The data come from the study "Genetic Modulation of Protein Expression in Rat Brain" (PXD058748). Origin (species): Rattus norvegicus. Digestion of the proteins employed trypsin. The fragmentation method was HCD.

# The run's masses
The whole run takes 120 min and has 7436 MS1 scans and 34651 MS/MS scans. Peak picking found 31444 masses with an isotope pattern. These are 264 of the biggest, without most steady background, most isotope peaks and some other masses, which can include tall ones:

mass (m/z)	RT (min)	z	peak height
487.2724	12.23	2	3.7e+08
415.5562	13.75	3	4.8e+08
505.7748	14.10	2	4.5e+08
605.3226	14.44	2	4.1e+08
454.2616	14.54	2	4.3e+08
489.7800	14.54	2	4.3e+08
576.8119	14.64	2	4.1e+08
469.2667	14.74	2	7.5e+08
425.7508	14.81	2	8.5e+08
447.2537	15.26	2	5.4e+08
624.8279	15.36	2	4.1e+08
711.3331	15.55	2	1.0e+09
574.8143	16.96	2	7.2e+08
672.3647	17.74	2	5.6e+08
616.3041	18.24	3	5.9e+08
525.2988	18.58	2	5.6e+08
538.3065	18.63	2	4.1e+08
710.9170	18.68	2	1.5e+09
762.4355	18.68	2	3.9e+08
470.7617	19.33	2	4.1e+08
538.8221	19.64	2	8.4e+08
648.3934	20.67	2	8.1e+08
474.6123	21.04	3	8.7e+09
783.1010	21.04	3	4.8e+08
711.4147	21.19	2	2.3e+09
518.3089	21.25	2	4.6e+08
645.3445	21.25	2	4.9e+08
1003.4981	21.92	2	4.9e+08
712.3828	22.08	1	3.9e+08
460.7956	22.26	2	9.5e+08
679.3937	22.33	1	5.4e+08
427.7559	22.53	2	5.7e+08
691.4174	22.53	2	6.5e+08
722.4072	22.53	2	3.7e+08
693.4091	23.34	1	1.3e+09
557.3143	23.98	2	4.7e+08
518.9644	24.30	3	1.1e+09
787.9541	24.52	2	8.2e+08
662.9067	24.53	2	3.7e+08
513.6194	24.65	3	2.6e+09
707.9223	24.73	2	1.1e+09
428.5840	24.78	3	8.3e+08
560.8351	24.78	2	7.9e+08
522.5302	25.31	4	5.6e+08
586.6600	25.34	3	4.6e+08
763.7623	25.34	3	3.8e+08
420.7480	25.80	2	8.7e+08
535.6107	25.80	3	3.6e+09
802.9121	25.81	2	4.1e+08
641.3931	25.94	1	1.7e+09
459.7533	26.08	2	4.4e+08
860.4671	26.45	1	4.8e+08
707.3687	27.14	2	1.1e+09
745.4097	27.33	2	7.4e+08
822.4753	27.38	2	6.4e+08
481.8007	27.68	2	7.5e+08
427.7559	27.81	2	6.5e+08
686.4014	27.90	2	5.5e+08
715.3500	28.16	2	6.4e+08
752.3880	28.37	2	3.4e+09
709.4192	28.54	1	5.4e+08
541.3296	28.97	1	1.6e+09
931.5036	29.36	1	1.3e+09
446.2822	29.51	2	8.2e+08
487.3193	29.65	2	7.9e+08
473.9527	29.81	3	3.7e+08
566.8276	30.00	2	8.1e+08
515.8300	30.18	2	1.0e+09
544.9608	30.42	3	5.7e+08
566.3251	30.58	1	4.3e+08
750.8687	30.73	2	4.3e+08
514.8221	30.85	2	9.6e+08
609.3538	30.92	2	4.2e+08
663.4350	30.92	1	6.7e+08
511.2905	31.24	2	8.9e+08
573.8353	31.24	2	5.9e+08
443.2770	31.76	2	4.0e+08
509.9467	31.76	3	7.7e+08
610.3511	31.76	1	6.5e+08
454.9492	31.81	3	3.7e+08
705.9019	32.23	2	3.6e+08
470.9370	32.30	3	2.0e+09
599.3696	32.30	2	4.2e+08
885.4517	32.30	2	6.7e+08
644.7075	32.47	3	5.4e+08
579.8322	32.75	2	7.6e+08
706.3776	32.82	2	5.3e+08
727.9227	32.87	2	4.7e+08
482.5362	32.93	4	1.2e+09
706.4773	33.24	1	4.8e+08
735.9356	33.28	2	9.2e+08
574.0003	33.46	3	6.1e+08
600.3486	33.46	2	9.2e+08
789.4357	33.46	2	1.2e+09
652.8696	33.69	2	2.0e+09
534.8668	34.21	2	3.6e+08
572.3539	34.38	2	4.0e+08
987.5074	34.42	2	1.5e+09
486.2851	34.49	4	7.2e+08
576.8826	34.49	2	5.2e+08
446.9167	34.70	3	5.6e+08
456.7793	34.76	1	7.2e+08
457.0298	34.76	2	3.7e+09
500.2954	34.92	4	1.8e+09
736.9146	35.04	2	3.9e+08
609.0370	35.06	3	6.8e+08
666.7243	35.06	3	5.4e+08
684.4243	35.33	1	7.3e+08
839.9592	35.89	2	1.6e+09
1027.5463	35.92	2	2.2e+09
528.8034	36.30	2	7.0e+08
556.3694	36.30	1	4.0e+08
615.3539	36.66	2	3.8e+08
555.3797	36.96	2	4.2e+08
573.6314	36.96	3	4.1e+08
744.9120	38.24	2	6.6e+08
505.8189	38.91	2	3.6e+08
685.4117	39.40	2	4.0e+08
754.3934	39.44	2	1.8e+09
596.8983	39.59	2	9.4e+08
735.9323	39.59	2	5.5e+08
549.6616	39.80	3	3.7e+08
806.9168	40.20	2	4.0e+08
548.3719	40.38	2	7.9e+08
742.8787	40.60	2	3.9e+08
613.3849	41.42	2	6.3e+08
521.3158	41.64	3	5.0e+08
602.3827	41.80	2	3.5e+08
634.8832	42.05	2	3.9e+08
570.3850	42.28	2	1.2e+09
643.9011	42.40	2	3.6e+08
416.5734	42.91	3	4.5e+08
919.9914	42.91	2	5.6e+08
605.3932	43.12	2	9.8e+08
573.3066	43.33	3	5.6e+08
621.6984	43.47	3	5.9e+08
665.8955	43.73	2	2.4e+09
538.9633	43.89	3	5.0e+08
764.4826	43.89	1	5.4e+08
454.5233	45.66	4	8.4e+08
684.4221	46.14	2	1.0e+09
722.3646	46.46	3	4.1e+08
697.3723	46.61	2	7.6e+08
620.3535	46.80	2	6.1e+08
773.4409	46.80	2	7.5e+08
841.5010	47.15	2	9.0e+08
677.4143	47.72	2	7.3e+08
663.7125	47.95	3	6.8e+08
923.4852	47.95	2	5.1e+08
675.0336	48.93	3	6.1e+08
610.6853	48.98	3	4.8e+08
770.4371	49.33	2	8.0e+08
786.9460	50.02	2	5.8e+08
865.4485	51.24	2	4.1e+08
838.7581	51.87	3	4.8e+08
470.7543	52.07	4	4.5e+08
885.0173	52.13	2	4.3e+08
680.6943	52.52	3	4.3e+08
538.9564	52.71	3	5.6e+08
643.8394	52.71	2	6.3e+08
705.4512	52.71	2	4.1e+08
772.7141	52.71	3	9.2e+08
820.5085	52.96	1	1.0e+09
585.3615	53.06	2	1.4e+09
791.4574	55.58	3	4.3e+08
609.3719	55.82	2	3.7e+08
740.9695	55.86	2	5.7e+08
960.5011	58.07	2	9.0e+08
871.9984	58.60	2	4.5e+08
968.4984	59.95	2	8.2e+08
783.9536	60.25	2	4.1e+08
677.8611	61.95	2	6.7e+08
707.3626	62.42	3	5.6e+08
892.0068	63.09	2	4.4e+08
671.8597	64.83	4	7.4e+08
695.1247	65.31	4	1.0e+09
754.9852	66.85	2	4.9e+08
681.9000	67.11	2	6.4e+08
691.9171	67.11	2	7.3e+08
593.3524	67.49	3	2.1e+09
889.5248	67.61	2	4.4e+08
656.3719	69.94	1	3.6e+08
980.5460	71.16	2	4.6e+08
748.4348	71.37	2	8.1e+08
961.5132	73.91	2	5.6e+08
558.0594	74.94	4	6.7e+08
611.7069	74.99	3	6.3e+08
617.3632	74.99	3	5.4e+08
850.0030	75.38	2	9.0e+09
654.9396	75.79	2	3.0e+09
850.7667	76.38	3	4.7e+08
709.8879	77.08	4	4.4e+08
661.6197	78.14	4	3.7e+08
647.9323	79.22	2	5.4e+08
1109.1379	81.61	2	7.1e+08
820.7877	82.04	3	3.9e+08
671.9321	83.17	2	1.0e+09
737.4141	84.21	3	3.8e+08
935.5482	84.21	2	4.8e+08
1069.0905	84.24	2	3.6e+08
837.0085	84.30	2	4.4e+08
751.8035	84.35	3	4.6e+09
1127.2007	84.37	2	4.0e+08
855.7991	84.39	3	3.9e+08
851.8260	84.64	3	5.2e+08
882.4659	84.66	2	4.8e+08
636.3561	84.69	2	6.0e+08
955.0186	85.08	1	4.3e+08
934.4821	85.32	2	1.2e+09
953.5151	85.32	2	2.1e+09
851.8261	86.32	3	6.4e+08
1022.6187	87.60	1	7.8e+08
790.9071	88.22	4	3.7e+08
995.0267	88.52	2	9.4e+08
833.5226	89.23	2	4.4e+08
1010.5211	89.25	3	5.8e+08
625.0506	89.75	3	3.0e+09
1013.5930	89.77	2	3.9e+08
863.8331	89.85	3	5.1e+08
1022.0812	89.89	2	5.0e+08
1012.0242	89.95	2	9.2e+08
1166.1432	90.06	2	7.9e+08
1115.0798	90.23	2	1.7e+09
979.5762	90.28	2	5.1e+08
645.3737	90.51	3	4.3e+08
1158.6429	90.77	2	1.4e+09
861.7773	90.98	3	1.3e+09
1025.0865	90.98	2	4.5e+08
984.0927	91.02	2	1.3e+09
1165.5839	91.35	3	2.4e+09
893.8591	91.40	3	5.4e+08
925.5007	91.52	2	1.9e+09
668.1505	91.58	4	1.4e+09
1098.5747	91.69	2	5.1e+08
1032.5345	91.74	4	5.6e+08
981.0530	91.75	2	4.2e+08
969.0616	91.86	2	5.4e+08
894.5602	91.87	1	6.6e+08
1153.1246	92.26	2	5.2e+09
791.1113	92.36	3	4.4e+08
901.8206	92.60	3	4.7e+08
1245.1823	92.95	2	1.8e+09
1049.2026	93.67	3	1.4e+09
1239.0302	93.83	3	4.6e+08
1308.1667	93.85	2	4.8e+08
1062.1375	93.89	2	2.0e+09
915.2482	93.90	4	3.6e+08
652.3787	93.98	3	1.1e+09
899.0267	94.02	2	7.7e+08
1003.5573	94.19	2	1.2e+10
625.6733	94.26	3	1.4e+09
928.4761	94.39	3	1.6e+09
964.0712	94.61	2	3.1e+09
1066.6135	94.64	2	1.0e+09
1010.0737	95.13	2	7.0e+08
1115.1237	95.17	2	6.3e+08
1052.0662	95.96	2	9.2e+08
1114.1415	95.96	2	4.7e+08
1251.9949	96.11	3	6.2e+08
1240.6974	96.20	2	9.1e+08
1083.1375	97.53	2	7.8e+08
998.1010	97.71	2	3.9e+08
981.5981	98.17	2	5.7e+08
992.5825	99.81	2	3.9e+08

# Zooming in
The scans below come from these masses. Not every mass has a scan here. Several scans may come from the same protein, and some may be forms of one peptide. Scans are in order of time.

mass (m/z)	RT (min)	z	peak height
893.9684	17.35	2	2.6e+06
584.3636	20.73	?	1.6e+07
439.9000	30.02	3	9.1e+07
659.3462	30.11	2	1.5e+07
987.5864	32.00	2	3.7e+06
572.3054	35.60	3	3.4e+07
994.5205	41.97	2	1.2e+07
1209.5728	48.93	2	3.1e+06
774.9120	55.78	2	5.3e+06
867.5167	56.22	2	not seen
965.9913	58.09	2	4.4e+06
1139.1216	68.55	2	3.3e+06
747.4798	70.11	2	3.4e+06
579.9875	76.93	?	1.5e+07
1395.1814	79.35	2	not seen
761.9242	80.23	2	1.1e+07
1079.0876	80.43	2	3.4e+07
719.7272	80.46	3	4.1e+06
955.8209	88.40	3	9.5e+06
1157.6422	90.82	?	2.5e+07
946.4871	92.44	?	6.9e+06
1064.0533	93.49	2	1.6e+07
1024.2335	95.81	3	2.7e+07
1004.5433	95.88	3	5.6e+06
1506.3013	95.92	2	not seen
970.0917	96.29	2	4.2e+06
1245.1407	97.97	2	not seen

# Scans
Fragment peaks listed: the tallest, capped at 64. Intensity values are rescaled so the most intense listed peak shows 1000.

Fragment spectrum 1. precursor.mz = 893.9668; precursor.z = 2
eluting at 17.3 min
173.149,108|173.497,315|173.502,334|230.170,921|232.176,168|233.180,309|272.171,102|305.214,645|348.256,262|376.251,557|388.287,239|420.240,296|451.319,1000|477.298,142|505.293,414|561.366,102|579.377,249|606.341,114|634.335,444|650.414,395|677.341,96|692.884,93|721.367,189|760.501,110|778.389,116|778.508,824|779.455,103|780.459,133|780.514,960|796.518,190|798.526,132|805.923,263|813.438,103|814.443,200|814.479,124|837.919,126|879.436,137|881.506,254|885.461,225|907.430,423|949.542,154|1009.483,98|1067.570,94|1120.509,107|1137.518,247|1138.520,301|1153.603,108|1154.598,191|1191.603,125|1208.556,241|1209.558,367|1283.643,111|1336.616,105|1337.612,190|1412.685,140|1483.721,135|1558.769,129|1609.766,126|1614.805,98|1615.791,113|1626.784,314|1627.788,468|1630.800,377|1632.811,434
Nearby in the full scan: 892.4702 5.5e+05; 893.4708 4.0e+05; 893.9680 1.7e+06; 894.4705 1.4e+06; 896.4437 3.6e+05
Peak assignments: 451.319 y1 +K(+304.21), 579.377 y2 +Q, 650.414 y3 +A, 779.455 y4 +E, 1153.603 y8, 376.251 b1 +(+304.21)-A, 505.293 b2 +E, 634.335 b3 +E, 721.367 b4 +S, 778.389 b5 +G, 907.430 b6 +E, 1137.518 b8 +TE, 1208.556 b9 +A, 1336.616 b10 +Q, 561.366 y2-H2O, 348.256 a1, 477.298 a2, 606.341 a3, 879.436 a6, 885.461 precursor-NH3^2+, 305.214 intact tag, 1138.520 b8 13C
Peptide: (+304.21)-AEESGETEAQK(+304.21) (0.99)
Protein: Sh3bgr protein (Sh3bgr, B0K040)

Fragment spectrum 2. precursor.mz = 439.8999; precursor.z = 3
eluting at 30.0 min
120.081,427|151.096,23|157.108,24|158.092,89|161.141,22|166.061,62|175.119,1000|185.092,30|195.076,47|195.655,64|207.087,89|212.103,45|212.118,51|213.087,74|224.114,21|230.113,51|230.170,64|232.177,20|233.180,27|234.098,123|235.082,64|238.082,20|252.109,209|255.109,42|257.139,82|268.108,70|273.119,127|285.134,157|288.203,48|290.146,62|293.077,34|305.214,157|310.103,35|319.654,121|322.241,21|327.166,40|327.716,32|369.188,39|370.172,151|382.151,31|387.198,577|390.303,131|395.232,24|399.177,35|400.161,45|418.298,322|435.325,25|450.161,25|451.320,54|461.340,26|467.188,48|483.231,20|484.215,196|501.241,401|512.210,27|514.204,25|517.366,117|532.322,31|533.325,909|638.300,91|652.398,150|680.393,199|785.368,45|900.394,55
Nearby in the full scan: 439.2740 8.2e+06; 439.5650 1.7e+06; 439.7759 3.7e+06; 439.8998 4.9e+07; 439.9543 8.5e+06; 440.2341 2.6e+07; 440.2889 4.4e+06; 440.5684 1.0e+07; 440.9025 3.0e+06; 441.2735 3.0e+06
Peak assignments: 175.119 y1 +R, 290.146 y2 +D, 387.198 y3 +P, 501.241 y4 +N, 638.300 y5 +H, 319.654 y5^2+, 785.368 y6 +F, 900.394 y7 +D, 418.298 b1 +(+304.21)-I, 533.325 b2 +D, 680.393 b3 +F, 157.108 y1-H2O, 158.092 y1-NH3, 273.119 y2-NH3, 369.188 y3-H2O, 370.172 y3-NH3, 483.231 y4-H2O, 484.215 y4-NH3, 390.303 a1, 652.398 a3, 185.092 internal PD-CO, 212.103 internal NP, 213.087 internal PD, 224.114 internal HN-CO, 252.109 internal HN, 257.139 internal FH-CO, 285.134 internal FH, 399.177 internal FHN, 400.161 internal DFH, 514.204 internal DFHN, 120.081 F immonium, 305.214 intact tag
Peptide: (+304.21)-IDFHNPDR (0.99)
Protein: Guanine nucleotide-binding protein G(z) subunit alpha (Gnaz, P19627)

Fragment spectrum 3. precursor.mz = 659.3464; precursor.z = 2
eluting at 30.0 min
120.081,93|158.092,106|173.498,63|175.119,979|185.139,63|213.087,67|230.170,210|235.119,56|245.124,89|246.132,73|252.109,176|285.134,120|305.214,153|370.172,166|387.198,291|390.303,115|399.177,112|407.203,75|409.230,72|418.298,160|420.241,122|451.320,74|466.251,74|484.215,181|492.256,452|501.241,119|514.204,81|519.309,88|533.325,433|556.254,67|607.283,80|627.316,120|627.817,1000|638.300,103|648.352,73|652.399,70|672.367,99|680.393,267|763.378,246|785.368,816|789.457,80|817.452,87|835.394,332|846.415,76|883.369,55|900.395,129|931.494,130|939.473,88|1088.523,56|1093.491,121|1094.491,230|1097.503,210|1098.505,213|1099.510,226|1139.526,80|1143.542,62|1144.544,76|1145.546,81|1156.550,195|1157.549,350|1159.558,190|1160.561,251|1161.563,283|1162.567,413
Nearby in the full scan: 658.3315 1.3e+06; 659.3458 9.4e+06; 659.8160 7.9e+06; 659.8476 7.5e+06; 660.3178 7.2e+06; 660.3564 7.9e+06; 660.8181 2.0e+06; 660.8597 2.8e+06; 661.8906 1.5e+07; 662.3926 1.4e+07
Same neutral mass as scan 2, in a different charge state and at about the same time. Shared peaks include that scan's b2, b3, y1, y3, y4, y5, y6 and y7.
Peak assignments: 175.119 y1 +R, 387.198 y3 +PD, 501.241 y4 +N, 638.300 y5 +H, 785.368 y6 +F, 900.395 y7 +D, 418.298 b1 +(+304.21)-I, 533.325 b2 +D, 680.393 b3 +F, 817.452 b4 +H, 409.230 b4^2+, 931.494 b5 +N, 466.251 b5^2+, 158.092 y1-NH3, 370.172 y3-NH3, 484.215 y4-NH3, 883.369 y7-NH3, 390.303 a1, 652.399 a3, 789.457 a4, 399.177 internal FHN, 514.204 internal DFHN, 120.081 F immonium, 305.214 intact tag
Peptide: (+304.21)-IDFHNPDR (0.99)
Protein: Guanine nucleotide-binding protein G(z) subunit alpha (Gnaz, P19627)

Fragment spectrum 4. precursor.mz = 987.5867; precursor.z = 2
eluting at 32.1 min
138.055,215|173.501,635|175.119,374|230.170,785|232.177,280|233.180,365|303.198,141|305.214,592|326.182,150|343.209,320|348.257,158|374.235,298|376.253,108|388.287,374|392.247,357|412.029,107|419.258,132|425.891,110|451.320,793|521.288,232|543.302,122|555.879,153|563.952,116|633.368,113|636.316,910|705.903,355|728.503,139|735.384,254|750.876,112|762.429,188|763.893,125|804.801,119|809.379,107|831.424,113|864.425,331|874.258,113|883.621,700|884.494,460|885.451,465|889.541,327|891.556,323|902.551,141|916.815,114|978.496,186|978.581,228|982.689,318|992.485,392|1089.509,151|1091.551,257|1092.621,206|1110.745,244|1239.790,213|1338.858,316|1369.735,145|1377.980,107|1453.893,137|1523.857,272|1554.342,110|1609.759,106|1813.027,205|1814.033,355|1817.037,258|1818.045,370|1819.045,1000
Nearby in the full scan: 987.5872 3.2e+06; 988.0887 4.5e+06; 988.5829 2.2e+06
Peak assignments: 451.320 y1 +K(+304.21), 883.621 y2 +K(+304.21), 982.689 y3 +V, 1110.745 y4 +Q, 555.879 y4^2+, 1239.790 y5 +E, 1338.858 y6 +V, 1453.893 y7 +D, 392.247 b1 +(+304.21)-S, 521.288 b2 +E, 636.316 b3 +D, 735.384 b4 +V, 864.425 b5 +E, 992.485 b6 +Q, 1091.551 b7 +V, 1523.857 b8 +K(+304.21), 762.429 b8^2+, 978.581 precursor-H2O^2+, 305.214 intact tag
Peptide: (+304.21)-SEDVEQVK(+304.21)K(+304.21) (0.99)
Protein: Syntaxin-1B (Stx1b, P61265)

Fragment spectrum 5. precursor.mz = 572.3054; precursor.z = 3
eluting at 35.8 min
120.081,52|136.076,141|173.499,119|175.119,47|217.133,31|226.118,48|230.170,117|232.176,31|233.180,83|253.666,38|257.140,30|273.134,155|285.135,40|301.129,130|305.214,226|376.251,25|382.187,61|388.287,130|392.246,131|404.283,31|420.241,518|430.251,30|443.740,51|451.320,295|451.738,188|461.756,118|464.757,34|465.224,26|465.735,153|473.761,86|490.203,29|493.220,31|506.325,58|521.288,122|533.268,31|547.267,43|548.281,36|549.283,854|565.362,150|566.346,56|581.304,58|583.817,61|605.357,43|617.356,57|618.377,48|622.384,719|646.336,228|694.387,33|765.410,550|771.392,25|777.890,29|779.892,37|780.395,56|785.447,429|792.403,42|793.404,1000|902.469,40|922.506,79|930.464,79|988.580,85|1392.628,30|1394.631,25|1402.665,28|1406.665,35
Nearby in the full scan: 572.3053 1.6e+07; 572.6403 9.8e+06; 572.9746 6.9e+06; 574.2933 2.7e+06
Peak assignments: 451.320 y1 +K(+304.21), 565.362 y2 +N, 622.384 y3 +G, 785.447 y4 +Y, 922.506 y5 +H, 461.756 y5^2+, 583.817 y7^2+ +PF, 420.241 b1 +(+304.21)-D, 549.283 b2 +E, 646.336 b3 +P, 793.404 b4 +F, 930.464 b5 +H, 465.735 b5^2+, 547.267 b6^2+ +Y, 605.357 y3-NH3, 392.246 a1, 521.288 a2, 765.410 a4, 902.469 a5, 257.140 internal FH-CO, 273.134 internal HY-CO, 285.135 internal FH, 301.129 internal HY, 382.187 internal PFH, 120.081 F immonium, 136.076 Y immonium, 305.214 intact tag
Peptide: (+304.21)-DEPFHYGNK(+304.21) (0.99)
Protein: Prickle planar cell polarity protein 2 (Prickle2, A0ABK0LLG8)

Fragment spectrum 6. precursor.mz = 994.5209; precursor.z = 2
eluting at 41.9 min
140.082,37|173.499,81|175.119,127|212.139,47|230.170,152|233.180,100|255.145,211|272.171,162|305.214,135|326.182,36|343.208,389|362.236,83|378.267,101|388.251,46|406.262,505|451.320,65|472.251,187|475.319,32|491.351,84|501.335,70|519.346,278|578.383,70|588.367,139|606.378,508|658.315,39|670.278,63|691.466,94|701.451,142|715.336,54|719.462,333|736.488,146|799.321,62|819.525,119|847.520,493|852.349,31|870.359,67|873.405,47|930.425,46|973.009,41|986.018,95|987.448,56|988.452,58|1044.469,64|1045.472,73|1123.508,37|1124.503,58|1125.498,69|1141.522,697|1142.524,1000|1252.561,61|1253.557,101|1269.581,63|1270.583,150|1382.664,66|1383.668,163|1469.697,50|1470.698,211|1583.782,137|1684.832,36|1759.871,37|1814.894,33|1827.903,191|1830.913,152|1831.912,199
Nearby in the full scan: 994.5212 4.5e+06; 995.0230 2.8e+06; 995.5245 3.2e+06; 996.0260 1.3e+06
Peak assignments: 175.119 y1 +R, 272.171 y2 +P, 343.208 y3 +A, 472.251 y4 +E, 658.315 y6 +GE, 715.336 y7 +G, 873.405 y9 +GT, 930.425 y10 +G, 987.448 y11 +G, 1044.469 y12 +G, 1141.522 y13 +P, 1269.581 y14 +Q, 1382.664 y15 +L, 1469.697 y16 +S, 406.262 b1 +(+304.21)-T, 519.346 b2 +L, 606.378 b3 +S, 719.462 b4 +L, 847.520 b5 +Q, 255.145 y2-NH3, 326.182 y3-NH3, 1123.508 y13-H2O, 1124.503 y13-NH3, 1252.561 y14-NH3, 501.335 b2-H2O, 588.367 b3-H2O, 701.451 b4-H2O, 378.267 a1, 491.351 a2, 578.383 a3, 691.466 a4, 819.525 a5, 305.214 intact tag, 988.452 y11 13C, 1045.472 y12 13C, 1125.498 y13-NH3 13C
Peptide: (+304.21)-TLSLQPGGGGTGGEEAPR (0.99)
Protein: Adhesion G protein-coupled receptor B2 (Adgrb2, D3ZN99)

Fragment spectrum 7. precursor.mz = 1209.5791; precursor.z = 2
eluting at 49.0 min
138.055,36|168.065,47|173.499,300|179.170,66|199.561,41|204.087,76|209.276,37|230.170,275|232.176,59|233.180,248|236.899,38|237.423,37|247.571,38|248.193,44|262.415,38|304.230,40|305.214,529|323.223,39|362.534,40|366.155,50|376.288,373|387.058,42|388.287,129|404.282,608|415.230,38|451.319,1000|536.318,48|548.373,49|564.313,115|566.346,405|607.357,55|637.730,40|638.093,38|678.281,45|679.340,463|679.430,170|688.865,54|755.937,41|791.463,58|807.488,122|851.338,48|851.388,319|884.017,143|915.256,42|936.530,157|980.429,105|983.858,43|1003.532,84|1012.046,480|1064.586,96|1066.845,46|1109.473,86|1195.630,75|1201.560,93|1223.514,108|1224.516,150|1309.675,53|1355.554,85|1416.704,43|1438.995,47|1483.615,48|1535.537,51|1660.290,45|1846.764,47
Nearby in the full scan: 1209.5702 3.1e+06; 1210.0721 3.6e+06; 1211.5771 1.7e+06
Peak assignments: 451.319 y1 +K(+304.21), 566.346 y2 +D, 679.430 y3 +L, 807.488 y4 +Q, 936.530 y5 +E, 1064.586 y6 +Q, 1195.630 y7 +M, 1309.675 y8 +N, 404.282 b1 +(+304.21)-V, 564.313 b2 +C(+57.02), 679.340 b3 +D, 851.388 b5 +GD, 980.429 b6 +E, 1109.473 b7 +E, 1223.514 b8 +N, 376.288 a1, 536.318 a2, 305.214 intact tag, 1224.516 b8 13C
Peptide: (+304.21)-VC(+57.02)DGDEENMQEQLDK(+304.21) (0.90)
Protein: Spectrin alpha chain, erythrocytic 1 (Spta1, D4A678)

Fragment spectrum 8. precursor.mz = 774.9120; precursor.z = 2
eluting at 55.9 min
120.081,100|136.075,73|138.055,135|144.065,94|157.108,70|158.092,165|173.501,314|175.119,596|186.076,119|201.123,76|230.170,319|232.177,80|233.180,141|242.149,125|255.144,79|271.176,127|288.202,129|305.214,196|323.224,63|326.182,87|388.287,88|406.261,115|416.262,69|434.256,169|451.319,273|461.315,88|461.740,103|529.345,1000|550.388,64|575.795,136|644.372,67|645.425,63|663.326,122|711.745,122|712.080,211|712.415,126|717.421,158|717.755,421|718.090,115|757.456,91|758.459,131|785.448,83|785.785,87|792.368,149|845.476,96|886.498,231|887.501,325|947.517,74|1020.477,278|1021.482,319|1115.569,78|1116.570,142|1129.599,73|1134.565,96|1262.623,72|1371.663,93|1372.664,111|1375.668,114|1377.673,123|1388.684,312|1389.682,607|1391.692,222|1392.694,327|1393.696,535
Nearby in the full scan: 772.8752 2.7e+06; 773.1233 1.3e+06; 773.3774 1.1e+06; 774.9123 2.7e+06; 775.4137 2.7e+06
Peak assignments: 175.119 y1 +R, 288.202 y2 +L, 416.262 y3 +Q, 529.345 y4 +I, 644.372 y5 +D, 757.456 y6 +L, 886.498 y7 +E, 1115.569 y9 +ND, 434.256 b1 +(+304.21)-E, 663.326 b3 +ND, 792.368 b4 +E, 1020.477 b6 +LD, 157.108 y1-H2O, 158.092 y1-NH3, 271.176 y2-NH3, 406.261 a1, 305.214 intact tag, 1021.482 b6 13C
Peptide: (+304.21)-ENDELDIQLR (0.99)
Protein: Diaphanous-related formin 2 (Diaph2, A0A8I5ZUN2)

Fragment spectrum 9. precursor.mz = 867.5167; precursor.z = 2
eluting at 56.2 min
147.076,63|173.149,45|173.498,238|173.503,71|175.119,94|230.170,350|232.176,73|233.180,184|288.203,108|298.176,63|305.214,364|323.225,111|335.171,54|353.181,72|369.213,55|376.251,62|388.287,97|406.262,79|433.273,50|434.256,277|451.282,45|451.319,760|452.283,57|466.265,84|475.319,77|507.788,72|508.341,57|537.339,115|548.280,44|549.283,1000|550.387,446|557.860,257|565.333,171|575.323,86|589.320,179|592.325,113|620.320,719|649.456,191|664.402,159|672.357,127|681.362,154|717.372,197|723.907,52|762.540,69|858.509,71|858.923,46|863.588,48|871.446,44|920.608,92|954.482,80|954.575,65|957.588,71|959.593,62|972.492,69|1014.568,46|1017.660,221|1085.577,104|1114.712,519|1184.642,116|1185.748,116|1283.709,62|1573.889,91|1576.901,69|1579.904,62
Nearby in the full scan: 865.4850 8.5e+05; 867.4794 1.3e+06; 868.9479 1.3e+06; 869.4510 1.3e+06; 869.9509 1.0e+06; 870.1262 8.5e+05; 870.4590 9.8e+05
Peak assignments: 451.319 y1 +K(+304.21), 550.387 y2 +V, 649.456 y3 +V, 762.540 y4 +L, 863.588 y5 +T, 920.608 y6 +G, 1017.660 y7 +P, 1114.712 y8 +P, 557.860 y8^2+, 1185.748 y9 +A, 434.256 b1 +(+304.21)-E, 549.283 b2 +D, 620.320 b3 +A, 717.372 b4 +P, 871.446 b6 +PG, 972.492 b7 +T, 1085.577 b8 +L, 1184.642 b9 +V, 1283.709 b10 +V, 954.482 b7-H2O, 406.262 a1, 592.325 a3, 858.509 precursor-H2O^2+, 353.181 internal PPGT, 369.213 internal PGTL, 466.265 internal PPGTL, 565.333 internal PPGTLV, 305.214 intact tag
Peptide: (+304.21)-EDAPPGTLVVK(+304.21) (0.99)
Protein: Cadherin-related neuronal receptor c2 (Pcdhac2, Q767H7)

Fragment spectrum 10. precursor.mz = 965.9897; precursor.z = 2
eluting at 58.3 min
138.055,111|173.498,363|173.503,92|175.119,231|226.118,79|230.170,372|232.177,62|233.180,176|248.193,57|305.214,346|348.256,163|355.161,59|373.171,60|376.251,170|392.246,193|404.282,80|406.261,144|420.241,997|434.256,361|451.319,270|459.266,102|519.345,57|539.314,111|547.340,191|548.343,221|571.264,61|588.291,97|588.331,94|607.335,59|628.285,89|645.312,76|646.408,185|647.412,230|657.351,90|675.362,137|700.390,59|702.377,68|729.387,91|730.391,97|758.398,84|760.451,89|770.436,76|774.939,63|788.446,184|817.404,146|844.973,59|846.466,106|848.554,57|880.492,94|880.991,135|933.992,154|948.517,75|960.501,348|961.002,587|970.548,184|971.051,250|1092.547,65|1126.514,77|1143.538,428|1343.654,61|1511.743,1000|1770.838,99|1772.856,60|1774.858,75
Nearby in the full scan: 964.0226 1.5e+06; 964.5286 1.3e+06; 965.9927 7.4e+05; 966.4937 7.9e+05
Peak assignments: 175.119 y1 +R, 588.291 y5, 645.312 y6 +G, 758.398 y7 +L, 1143.538 y10 +PQC(+57.02), 1343.654 y12 +SL, 1511.743 y14 +PA, 420.241 b1 +(+304.21)-D, 588.331 b3 +PA, 675.362 b4 +S, 788.446 b5 +L, 571.264 y5-NH3, 628.285 y6-NH3, 1126.514 y10-NH3, 657.351 b4-H2O, 770.436 b5-H2O, 392.246 a1, 760.451 a5, 305.214 intact tag
Peptide: (+304.21)-DPASLPQC(+57.02)LGPGC(+57.02)VR (0.95)
Protein: CXXC-type zinc finger protein 1 (Cxxc1, F7EKZ5)

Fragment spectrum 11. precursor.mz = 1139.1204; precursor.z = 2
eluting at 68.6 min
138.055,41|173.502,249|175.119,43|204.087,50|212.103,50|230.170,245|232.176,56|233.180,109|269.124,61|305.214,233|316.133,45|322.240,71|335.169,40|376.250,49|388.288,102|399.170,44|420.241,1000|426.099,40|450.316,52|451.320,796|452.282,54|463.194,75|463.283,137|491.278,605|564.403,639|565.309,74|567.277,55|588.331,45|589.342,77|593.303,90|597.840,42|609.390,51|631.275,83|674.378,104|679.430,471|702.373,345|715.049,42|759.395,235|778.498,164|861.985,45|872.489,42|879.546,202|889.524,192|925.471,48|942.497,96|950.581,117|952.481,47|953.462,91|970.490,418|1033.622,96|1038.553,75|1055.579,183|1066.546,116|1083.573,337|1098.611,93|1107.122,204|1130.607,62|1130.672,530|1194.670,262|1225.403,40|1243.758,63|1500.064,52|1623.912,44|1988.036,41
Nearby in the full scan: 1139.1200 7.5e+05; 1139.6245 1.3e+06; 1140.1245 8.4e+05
Peak assignments: 451.320 y1 +K(+304.21), 564.403 y2 +I, 679.430 y3 +D, 778.498 y4 +V, 879.546 y5 +T, 950.581 y6 +A, 1194.670 y8 +PM(+15.99), 597.840 y8^2+, 420.241 b1 +(+304.21)-D, 491.278 b2 +A, 588.331 b3 +P, 702.373 b4 +N, 759.395 b5 +G, 970.490 b7 +PN, 1083.573 b8 +L, 1033.622 y7-CH4SO, 1130.672 y8-CH4SO, 1243.758 y9-CH4SO, 952.481 b7-H2O, 953.462 b7-NH3, 1066.546 b8-NH3, 463.283 a2, 674.378 a4, 942.497 a7, 1055.579 a8, 1107.122 precursor-CH4SO^2+, 1130.607 precursor-NH3^2+, 212.103 internal PN, 269.124 internal PNG, 316.133 internal PM(+15.99)A, 593.303 internal PNGPNL, 631.275 internal PM(+15.99)ATVD, 305.214 intact tag
Peptide: (+304.21)-DAPNGPNLPM(+15.99)ATVDIK(+304.21) (0.99)
Protein: Actin nucleation-promoting factor WASL (Wasl, O08816)

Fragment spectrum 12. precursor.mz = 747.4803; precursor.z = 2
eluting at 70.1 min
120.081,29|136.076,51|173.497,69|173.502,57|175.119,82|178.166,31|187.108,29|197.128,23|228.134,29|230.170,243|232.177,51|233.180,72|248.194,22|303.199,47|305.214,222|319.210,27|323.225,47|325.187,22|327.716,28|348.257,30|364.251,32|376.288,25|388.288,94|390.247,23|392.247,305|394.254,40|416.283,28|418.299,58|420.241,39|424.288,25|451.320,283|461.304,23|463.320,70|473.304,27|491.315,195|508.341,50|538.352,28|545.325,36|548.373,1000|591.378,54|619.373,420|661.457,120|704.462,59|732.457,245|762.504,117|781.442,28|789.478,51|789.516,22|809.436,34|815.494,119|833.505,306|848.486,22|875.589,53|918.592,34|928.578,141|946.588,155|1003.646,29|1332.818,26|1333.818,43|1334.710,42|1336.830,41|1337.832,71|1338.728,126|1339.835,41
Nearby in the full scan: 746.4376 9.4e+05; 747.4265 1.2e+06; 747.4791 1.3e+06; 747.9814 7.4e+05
Peak assignments: 451.320 y1 +K(+304.21), 548.373 y2 +P, 661.457 y3 +L, 762.504 y4 +T, 875.589 y5 +I, 1003.646 y6 +Q, 392.247 b1 +(+304.21)-S, 491.315 b2 +V, 619.373 b3 +Q, 732.457 b4 +I, 833.505 b5 +T, 946.588 b6 +L, 473.304 b2-H2O, 815.494 b5-H2O, 928.578 b6-H2O, 364.251 a1, 463.320 a2, 591.378 a3, 704.462 a4, 918.592 a6, 228.134 internal VQ, 305.214 intact tag
Peptide: (+304.21)-SVQITLPK(+304.21) (0.99)
Protein: KIAA0319 like (Kiaa0319l, A0A8I6APE1)

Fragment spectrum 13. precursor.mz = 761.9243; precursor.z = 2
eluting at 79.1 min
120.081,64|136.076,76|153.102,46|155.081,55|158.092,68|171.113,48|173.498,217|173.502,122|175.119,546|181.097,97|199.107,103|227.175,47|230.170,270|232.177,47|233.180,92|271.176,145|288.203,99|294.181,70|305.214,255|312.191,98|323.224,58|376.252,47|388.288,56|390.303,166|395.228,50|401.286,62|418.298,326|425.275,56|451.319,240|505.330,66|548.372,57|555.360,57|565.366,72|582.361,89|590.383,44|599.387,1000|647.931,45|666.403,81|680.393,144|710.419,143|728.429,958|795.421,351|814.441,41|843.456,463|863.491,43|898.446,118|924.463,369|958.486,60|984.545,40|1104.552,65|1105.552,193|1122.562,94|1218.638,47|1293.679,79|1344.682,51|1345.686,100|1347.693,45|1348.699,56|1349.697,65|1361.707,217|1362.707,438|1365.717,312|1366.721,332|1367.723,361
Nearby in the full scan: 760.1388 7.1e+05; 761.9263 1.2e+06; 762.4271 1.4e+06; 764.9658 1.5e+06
Peak assignments: 175.119 y1 +R, 288.203 y2 +I, 401.286 y3 +I, 599.387 y5 +PT, 728.429 y6 +E, 843.456 y7 +D, 958.486 y8 +D, 1105.552 y9 +F, 418.298 b1 +(+304.21)-L, 565.366 b2 +F, 680.393 b3 +D, 795.421 b4 +D, 924.463 b5 +E, 1122.562 b7 +PT, 158.092 y1-NH3, 271.176 y2-NH3, 582.361 y5-NH3, 710.419 y6-H2O, 1104.552 b7-H2O, 390.303 a1, 171.113 internal PT-CO, 181.097 internal PT-H2O, 199.107 internal PT, 227.175 internal II, 294.181 internal PTI-H2O, 312.191 internal PTI, 425.275 internal PTII, 120.081 F immonium, 305.214 intact tag
Peptide: (+304.21)-LFDDEPTIIR (0.99)
Protein: UMP-CMP kinase 2, mitochondrial (Cmpk2, D3ZC63)

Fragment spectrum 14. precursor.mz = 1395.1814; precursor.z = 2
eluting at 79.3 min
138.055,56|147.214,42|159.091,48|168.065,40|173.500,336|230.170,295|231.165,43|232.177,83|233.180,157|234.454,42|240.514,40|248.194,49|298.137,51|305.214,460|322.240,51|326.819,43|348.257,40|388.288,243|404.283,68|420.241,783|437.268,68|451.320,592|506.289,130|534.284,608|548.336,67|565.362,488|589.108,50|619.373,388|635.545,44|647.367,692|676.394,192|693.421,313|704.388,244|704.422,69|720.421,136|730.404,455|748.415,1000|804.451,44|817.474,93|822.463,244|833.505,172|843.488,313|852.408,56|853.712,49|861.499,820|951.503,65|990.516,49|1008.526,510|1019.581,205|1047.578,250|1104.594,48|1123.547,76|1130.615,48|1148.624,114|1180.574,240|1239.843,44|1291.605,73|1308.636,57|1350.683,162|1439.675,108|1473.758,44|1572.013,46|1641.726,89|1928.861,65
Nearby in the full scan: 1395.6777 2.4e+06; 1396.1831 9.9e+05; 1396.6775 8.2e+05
Peak assignments: 451.320 y1 +K(+304.21), 565.362 y2 +N, 693.421 y3 +Q, 822.463 y4 +E, 951.503 y5 +E, 1008.526 y6 +G, 1123.547 y7 +D, 1180.574 y8 +G, 1308.636 y9 +Q, 1439.675 y10 +M, 1641.726 y12 +SD, 1928.861 y14 +WT, 420.241 b1 +(+304.21)-D, 534.284 b2 +N, 647.367 b3 +L, 748.415 b4 +T, 861.499 b5 +L, 1047.578 b6 +W, 1148.624 b7 +T, 1350.683 b9 +SD, 548.336 y2-NH3, 676.394 y3-NH3, 804.451 y4-H2O, 990.516 y6-H2O, 1291.605 y9-NH3, 730.404 b4-H2O, 843.488 b5-H2O, 1130.615 b7-H2O, 506.289 a2, 619.373 a3, 720.421 a4, 833.505 a5, 1019.581 a6, 159.091 W immonium, 305.214 intact tag
Peptide: (+304.21)-DNLTLWTSDMQGDGEEQNK(+304.21) (0.99)
Protein: 14-3-3 protein epsilon (Ywhae, P62260)

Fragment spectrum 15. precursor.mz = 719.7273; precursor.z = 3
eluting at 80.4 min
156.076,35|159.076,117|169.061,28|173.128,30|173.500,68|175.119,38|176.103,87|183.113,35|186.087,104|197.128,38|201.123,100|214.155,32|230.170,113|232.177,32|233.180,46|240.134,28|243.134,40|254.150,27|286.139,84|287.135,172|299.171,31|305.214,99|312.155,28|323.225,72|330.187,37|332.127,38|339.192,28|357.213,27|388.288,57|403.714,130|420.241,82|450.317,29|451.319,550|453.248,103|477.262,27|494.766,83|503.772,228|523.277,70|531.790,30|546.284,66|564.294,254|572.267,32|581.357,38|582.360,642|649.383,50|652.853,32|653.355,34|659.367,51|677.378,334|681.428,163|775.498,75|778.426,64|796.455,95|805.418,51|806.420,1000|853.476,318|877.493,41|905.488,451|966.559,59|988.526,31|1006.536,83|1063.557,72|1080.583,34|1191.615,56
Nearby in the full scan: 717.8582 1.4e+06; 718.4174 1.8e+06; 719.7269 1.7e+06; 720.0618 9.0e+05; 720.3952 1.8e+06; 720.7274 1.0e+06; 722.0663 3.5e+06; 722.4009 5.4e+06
Peak assignments: 451.319 y1 +K(+304.21), 582.360 y2 +M, 681.428 y3 +V, 796.455 y4 +D, 853.476 y5 +G, 966.559 y6 +L, 420.241 b1 +(+304.21)-D, 477.262 b2 +G, 564.294 b3 +S, 677.378 b4 +L, 806.420 b5 +E, 905.488 b6 +V, 1006.536 b7 +T, 1063.557 b8 +G, 1191.615 b9 +Q, 546.284 b3-H2O, 659.367 b4-H2O, 988.526 b7-H2O, 649.383 a4, 778.426 a5, 877.493 a6, 159.076 internal TG, 173.128 internal SL-CO, 183.113 internal SL-H2O, 186.087 internal GQ, 201.123 internal SL, 243.134 internal LE, 286.139 internal LGD, 287.135 internal TGQ, 299.171 internal GQL, 305.214 intact tag
Peptide: (+304.21)-DGSLEVTGQLGDVMK(+304.21) (0.99)
Protein: Lon protease homolog, mitochondrial (Lonp1, Q924S5)

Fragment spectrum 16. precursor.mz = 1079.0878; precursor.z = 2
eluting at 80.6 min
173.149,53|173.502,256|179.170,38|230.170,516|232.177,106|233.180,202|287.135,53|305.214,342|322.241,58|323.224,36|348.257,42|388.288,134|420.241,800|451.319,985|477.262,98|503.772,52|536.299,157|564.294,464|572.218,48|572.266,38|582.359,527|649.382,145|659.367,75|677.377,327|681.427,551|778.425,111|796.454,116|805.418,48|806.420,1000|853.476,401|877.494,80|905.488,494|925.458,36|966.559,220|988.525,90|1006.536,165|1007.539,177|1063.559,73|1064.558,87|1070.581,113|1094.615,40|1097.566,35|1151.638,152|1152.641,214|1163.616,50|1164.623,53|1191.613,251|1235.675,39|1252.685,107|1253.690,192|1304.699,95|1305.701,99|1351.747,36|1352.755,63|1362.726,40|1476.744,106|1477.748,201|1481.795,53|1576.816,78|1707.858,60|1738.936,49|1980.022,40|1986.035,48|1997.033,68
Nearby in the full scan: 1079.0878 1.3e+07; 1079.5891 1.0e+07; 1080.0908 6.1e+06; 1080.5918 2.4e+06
Same neutral mass as scan 15, in a different charge state and at about the same time. Recurring here: scan 15's b8, b9, y1, y2, y3, y4, y5 and y6.
Peak assignments: 451.319 y1 +K(+304.21), 582.359 y2 +M, 681.427 y3 +V, 796.454 y4 +D, 853.476 y5 +G, 966.559 y6 +L, 1094.615 y7 +Q, 1151.638 y8 +G, 1252.685 y9 +T, 1351.747 y10 +V, 420.241 b1 +(+304.21)-D, 477.262 b2 +G, 564.294 b3 +S, 677.377 b4 +L, 806.420 b5 +E, 905.488 b6 +V, 1006.536 b7 +T, 1063.559 b8 +G, 1191.613 b9 +Q, 1304.699 b10 +L, 1476.744 b12 +GD, 659.367 b4-H2O, 988.525 b7-H2O, 536.299 a3, 649.382 a4, 778.425 a5, 877.494 a6, 1163.616 a9, 1070.581 precursor-NH3^2+, 287.135 internal TGQ, 305.214 intact tag, 1007.539 b7 13C, 1064.558 b8 13C, 1152.641 y8 13C, 1164.623 a9 13C, 1305.701 b10 13C
Peptide: (+304.21)-DGSLEVTGQLGDVMK(+304.21) (0.99)
Protein: Lon protease homolog, mitochondrial (Lonp1, Q924S5)

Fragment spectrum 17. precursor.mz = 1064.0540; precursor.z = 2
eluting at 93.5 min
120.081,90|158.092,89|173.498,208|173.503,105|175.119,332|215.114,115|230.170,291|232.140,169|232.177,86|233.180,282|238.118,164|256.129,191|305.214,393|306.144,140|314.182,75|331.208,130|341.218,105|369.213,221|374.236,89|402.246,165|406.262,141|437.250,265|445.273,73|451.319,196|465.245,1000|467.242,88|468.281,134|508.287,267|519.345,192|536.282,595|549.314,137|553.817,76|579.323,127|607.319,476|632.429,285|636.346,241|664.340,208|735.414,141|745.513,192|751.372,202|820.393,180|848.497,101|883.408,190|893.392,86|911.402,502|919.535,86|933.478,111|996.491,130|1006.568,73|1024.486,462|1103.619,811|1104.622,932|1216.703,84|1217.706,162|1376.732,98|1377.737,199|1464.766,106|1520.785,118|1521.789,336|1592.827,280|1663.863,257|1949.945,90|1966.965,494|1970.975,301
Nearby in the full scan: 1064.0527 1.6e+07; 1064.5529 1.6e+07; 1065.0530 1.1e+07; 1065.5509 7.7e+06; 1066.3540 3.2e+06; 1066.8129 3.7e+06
Peak assignments: 175.119 y1 +R, 232.140 y2 +G, 331.208 y3 +V, 402.246 y4 +A, 549.314 y5 +F, 636.346 y6 +S, 735.414 y7 +V, 848.497 y8 +I, 919.535 y9 +A, 1006.568 y10 +S, 1103.619 y11 +P, 1216.703 y12 +I, 1376.732 y13 +C(+57.02), 1520.785 y15 +GS, 465.245 b1 +(+304.21)-C(+57.02), 536.282 b2 +A, 607.319 b3 +A, 664.340 b4 +G, 751.372 b5 +S, 911.402 b6 +C(+57.02), 1024.486 b7 +I, 158.092 y1-NH3, 215.114 y2-NH3, 314.182 y3-NH3, 893.392 b6-H2O, 437.250 a1, 508.287 a2, 579.323 a3, 883.408 a6, 996.491 a7, 238.118 internal PSA-H2O, 256.129 internal PSA, 306.144 internal SFA, 369.213 internal IPSA, 468.281 internal PSAIV, 120.081 F immonium, 305.214 intact tag, 1104.622 y11 13C
Peptide: (+304.21)-C(+57.02)AAGSC(+57.02)IPSAIVSFAVGR (0.99)
Protein: Modulator of VRAC current 1 (Mlc1, D4ABB2)

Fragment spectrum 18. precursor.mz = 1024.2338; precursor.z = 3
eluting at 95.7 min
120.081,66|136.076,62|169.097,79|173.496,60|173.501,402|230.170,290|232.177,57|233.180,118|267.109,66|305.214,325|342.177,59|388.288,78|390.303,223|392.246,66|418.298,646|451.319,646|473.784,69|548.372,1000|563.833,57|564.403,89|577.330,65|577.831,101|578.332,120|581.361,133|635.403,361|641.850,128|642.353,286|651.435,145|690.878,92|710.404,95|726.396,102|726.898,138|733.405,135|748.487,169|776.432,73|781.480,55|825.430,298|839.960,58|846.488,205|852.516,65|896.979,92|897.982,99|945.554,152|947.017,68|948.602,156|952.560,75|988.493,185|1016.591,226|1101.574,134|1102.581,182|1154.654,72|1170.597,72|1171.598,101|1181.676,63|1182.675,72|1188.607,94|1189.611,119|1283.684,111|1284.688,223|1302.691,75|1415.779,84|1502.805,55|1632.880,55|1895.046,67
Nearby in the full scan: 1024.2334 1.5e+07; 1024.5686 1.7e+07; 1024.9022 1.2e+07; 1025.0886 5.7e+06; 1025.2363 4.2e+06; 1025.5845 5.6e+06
Peak assignments: 451.319 y1 +K(+304.21), 564.403 y2 +L, 651.435 y3 +S, 952.560 y6 +TAE, 418.298 b1 +(+304.21)-L, 733.405 b4 +EGE, 846.488 b5 +L, 945.554 b6 +V, 1016.591 b7 +A, 577.330 b8^2+ +H, 641.850 b9^2+ +E, 390.303 a1, 342.177 internal VQN, 305.214 intact tag
Peptide: (+304.21)-LEGELVAHEPAVQNVLDTAESLK(+304.21) (0.99)
Protein: Spectrin alpha chain, erythrocytic 1 (Spta1, D4A678)

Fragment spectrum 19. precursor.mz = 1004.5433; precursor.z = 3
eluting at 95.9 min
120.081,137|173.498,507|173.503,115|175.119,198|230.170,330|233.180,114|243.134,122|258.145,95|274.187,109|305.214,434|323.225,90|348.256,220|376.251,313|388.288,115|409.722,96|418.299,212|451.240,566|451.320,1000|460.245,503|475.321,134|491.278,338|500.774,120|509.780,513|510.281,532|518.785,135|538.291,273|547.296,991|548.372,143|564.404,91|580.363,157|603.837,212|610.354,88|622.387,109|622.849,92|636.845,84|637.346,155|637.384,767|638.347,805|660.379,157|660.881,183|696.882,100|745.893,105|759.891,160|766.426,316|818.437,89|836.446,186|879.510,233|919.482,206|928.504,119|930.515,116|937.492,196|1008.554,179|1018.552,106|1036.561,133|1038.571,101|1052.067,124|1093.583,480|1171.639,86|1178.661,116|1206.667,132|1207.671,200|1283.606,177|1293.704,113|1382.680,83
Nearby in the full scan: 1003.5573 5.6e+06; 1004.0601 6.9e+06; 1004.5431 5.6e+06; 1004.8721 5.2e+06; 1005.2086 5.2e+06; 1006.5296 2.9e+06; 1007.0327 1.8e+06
Peak assignments: 451.320 y1 +K(+304.21), 580.363 y2 +E, 637.384 y3 +G, 766.426 y4 +E, 879.510 y5 +L, 1008.554 y6 +E, 1178.661 y8 +GL, 376.251 b1 +(+304.21)-A, 491.278 b2 +D, 638.347 b3 +F, 836.446 b5 +PT, 937.492 b6 +T, 1036.561 b7 +V, 1093.583 b8 +G, 1206.667 b9 +L, 818.437 b5-H2O, 919.482 b6-H2O, 1018.552 b7-H2O, 348.256 a1, 610.354 a3, 243.134 internal LE, 258.145 internal TVG, 120.081 F immonium, 305.214 intact tag
Peptide: (+304.21)-ADFPTTVGLLAAEEGGGLELEGEK(+304.21) (0.99)
Protein: Actin-like protein 6B (Actl6b, P86173)

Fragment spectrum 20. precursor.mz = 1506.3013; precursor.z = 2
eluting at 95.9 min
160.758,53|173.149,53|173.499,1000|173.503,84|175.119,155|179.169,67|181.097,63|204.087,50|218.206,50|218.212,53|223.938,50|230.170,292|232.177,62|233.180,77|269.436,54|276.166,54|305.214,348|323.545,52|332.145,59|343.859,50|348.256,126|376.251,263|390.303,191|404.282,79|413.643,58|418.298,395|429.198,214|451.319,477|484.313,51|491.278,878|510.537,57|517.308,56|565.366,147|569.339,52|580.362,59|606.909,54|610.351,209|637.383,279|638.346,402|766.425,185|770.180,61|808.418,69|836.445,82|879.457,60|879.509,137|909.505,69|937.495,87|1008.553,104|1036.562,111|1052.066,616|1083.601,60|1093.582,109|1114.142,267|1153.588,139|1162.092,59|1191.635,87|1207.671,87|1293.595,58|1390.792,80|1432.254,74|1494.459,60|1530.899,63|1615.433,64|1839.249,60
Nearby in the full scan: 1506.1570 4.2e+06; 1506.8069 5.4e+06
Same neutral mass as scan 19, in a different charge state and at about the same time. Shared peaks include that scan's b7, b8, y1, y2, y3, y4, y5 and y6.
Peak assignments: 451.319 y1 +K(+304.21), 580.362 y2 +E, 637.383 y3 +G, 766.425 y4 +E, 879.509 y5 +L, 1008.553 y6 +E, 376.251 b1 +(+304.21)-A, 491.278 b2 +D, 638.346 b3 +F, 836.445 b5 +PT, 937.495 b6 +T, 1036.562 b7 +V, 1093.582 b8 +G, 1390.792 b11 +LLA, 348.256 a1, 610.351 a3, 909.505 a6, 429.198 internal ELEG, 305.214 intact tag
Peptide: (+304.21)-ADFPTTVGLLAAEEGGGLELEGEK(+304.21) (0.99)
Protein: Actin-like protein 6B (Actl6b, P86173)

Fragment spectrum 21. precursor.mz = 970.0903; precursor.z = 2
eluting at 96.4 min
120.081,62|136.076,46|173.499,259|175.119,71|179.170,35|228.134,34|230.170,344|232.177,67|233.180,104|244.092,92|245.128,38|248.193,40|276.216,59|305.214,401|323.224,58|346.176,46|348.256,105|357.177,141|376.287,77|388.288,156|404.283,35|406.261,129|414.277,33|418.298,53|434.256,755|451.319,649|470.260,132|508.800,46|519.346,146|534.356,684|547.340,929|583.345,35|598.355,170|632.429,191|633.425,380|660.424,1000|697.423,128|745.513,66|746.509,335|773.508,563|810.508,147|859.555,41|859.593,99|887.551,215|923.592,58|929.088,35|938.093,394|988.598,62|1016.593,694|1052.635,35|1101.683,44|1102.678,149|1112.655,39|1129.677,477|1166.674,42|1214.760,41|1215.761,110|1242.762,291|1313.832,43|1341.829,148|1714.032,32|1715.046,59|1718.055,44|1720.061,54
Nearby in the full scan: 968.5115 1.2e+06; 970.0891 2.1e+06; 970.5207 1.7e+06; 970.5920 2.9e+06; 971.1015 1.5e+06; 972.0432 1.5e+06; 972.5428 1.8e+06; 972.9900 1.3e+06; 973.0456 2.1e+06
Peak assignments: 451.319 y1 +K(+304.21), 598.355 y2 +M(+15.99), 697.423 y3 +V, 810.508 y4 +L, 923.592 y5 +I, 1052.635 y6 +E, 1166.674 y7 +N, 434.256 b1 +(+304.21)-E, 547.340 b2 +L, 660.424 b3 +I, 773.508 b4 +I, 887.551 b5 +N, 1016.593 b6 +E, 1129.677 b7 +I, 1242.762 b8 +L, 1341.829 b9 +V, 534.356 y2-CH4SO, 633.425 y3-CH4SO, 746.509 y4-CH4SO, 859.593 y5-CH4SO, 1102.678 y7-CH4SO, 1215.761 y8-CH4SO, 1112.655 b7-NH3, 406.261 a1, 519.346 a2, 632.429 a3, 745.513 a4, 859.555 a5, 988.598 a6, 1101.683 a7, 1214.760 a8, 1313.832 a9, 938.093 precursor-CH4SO^2+, 228.134 internal IN, 244.092 internal NE, 357.177 internal INE, 470.260 internal IINE, 305.214 intact tag
Peptide: (+304.21)-ELIINEILVM(+15.99)K(+304.21) (0.99)
Protein: Serine/threonine-protein kinase PAK 2 (Pak2, Q64303)

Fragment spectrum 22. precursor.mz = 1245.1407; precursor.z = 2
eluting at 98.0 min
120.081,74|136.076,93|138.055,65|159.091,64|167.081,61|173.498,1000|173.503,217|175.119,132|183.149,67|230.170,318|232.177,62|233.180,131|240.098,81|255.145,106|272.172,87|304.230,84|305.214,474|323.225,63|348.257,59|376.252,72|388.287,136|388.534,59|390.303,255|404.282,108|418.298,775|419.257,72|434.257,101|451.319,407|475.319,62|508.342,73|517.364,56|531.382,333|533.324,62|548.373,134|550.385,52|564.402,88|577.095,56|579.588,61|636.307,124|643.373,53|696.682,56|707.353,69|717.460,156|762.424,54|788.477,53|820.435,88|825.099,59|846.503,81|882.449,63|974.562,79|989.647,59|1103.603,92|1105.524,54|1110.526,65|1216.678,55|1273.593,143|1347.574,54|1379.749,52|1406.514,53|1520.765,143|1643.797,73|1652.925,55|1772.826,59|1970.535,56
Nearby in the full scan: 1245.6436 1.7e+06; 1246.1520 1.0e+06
Peak assignments: 175.119 y1 +R, 272.172 y2 +P, 636.307 y5 +YNS, 882.449 y7 +FV, 1110.526 y9 +NN, 1273.593 y10 +Y, 1772.826 y14, 418.298 b1 +(+304.21)-L, 531.382 b2 +L, 717.460 b3 +W, 846.503 b4 +E, 974.562 b5 +Q, 1103.603 b6 +E, 1216.678 b7 +L, 1379.749 b8 +Y, 255.145 y2-NH3, 390.303 a1, 120.081 F immonium, 136.076 Y immonium, 159.091 W immonium, 305.214 intact tag
Peptide: (+304.21)-LLWEQELYNNFVYNSPR (0.99)
Protein: Actin nucleation-promoting factor WASL (Wasl, O08816)

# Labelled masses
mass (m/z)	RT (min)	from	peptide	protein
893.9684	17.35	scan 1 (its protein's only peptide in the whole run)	(+304.21)-AEESGETEAQK(+304.21)	Sh3bgr (rests on one peptide)
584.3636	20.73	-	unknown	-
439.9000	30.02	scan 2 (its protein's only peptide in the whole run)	(+304.21)-IDFHNPDR	Gnaz (rests on one peptide)
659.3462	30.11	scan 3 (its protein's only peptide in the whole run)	(+304.21)-IDFHNPDR	Gnaz (rests on one peptide)
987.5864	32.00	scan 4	(+304.21)-SEDVEQVK(+304.21)K(+304.21)	Stx1b
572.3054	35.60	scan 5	(+304.21)-DEPFHYGNK(+304.21)	Prickle2
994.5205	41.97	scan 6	(+304.21)-TLSLQPGGGGTGGEEAPR	Adgrb2
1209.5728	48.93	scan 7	(+304.21)-VC(+57.02)DGDEENMQEQLDK(+304.21)	Spta1
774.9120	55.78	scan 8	(+304.21)-ENDELDIQLR	Diaph2
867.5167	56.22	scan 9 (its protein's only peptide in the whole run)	(+304.21)-EDAPPGTLVVK(+304.21)	Pcdhac2 (rests on one peptide)
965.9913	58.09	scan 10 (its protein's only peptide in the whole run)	(+304.21)-DPASLPQC(+57.02)LGPGC(+57.02)VR	Cxxc1 (rests on one peptide)
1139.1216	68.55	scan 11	(+304.21)-DAPNGPNLPM(+15.99)ATVDIK(+304.21)	Wasl
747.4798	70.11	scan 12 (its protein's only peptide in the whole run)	(+304.21)-SVQITLPK(+304.21)	KIAA0319 like (A0A8I6APE1) (rests on one peptide)
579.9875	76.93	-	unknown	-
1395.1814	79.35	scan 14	(+304.21)-DNLTLWTSDMQGDGEEQNK(+304.21)	Ywhae
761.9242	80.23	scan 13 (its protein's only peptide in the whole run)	(+304.21)-LFDDEPTIIR	Cmpk2 (rests on one peptide)
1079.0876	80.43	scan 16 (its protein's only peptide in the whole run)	(+304.21)-DGSLEVTGQLGDVMK(+304.21)	Lonp1 (rests on one peptide)
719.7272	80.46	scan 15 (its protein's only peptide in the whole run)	(+304.21)-DGSLEVTGQLGDVMK(+304.21)	Lonp1 (rests on one peptide)
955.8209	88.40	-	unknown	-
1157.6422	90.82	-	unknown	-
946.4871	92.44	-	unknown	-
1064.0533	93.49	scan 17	(+304.21)-C(+57.02)AAGSC(+57.02)IPSAIVSFAVGR	Mlc1
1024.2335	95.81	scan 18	(+304.21)-LEGELVAHEPAVQNVLDTAESLK(+304.21)	Spta1
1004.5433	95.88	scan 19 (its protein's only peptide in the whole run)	(+304.21)-ADFPTTVGLLAAEEGGGLELEGEK(+304.21)	Actl6b (rests on one peptide)
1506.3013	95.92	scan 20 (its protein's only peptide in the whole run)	(+304.21)-ADFPTTVGLLAAEEGGGLELEGEK(+304.21)	Actl6b (rests on one peptide)
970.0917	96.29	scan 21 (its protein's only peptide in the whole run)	(+304.21)-ELIINEILVM(+15.99)K(+304.21)	Pak2 (rests on one peptide)
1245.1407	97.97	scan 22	(+304.21)-LLWEQELYNNFVYNSPR	Wasl

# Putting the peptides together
- Scans 7 and 18: 2 peptides of Spectrin alpha chain, erythrocytic 1 (Spta1, D4A678). These scans cover residues 1568-1582 and 1756-1778 of its 2415 residues.
- Scans 11 and 22: 2 peptides of Actin nucleation-promoting factor WASL (Wasl, O08816). These scans cover residues 85-101 and 147-162 of its 501 residues.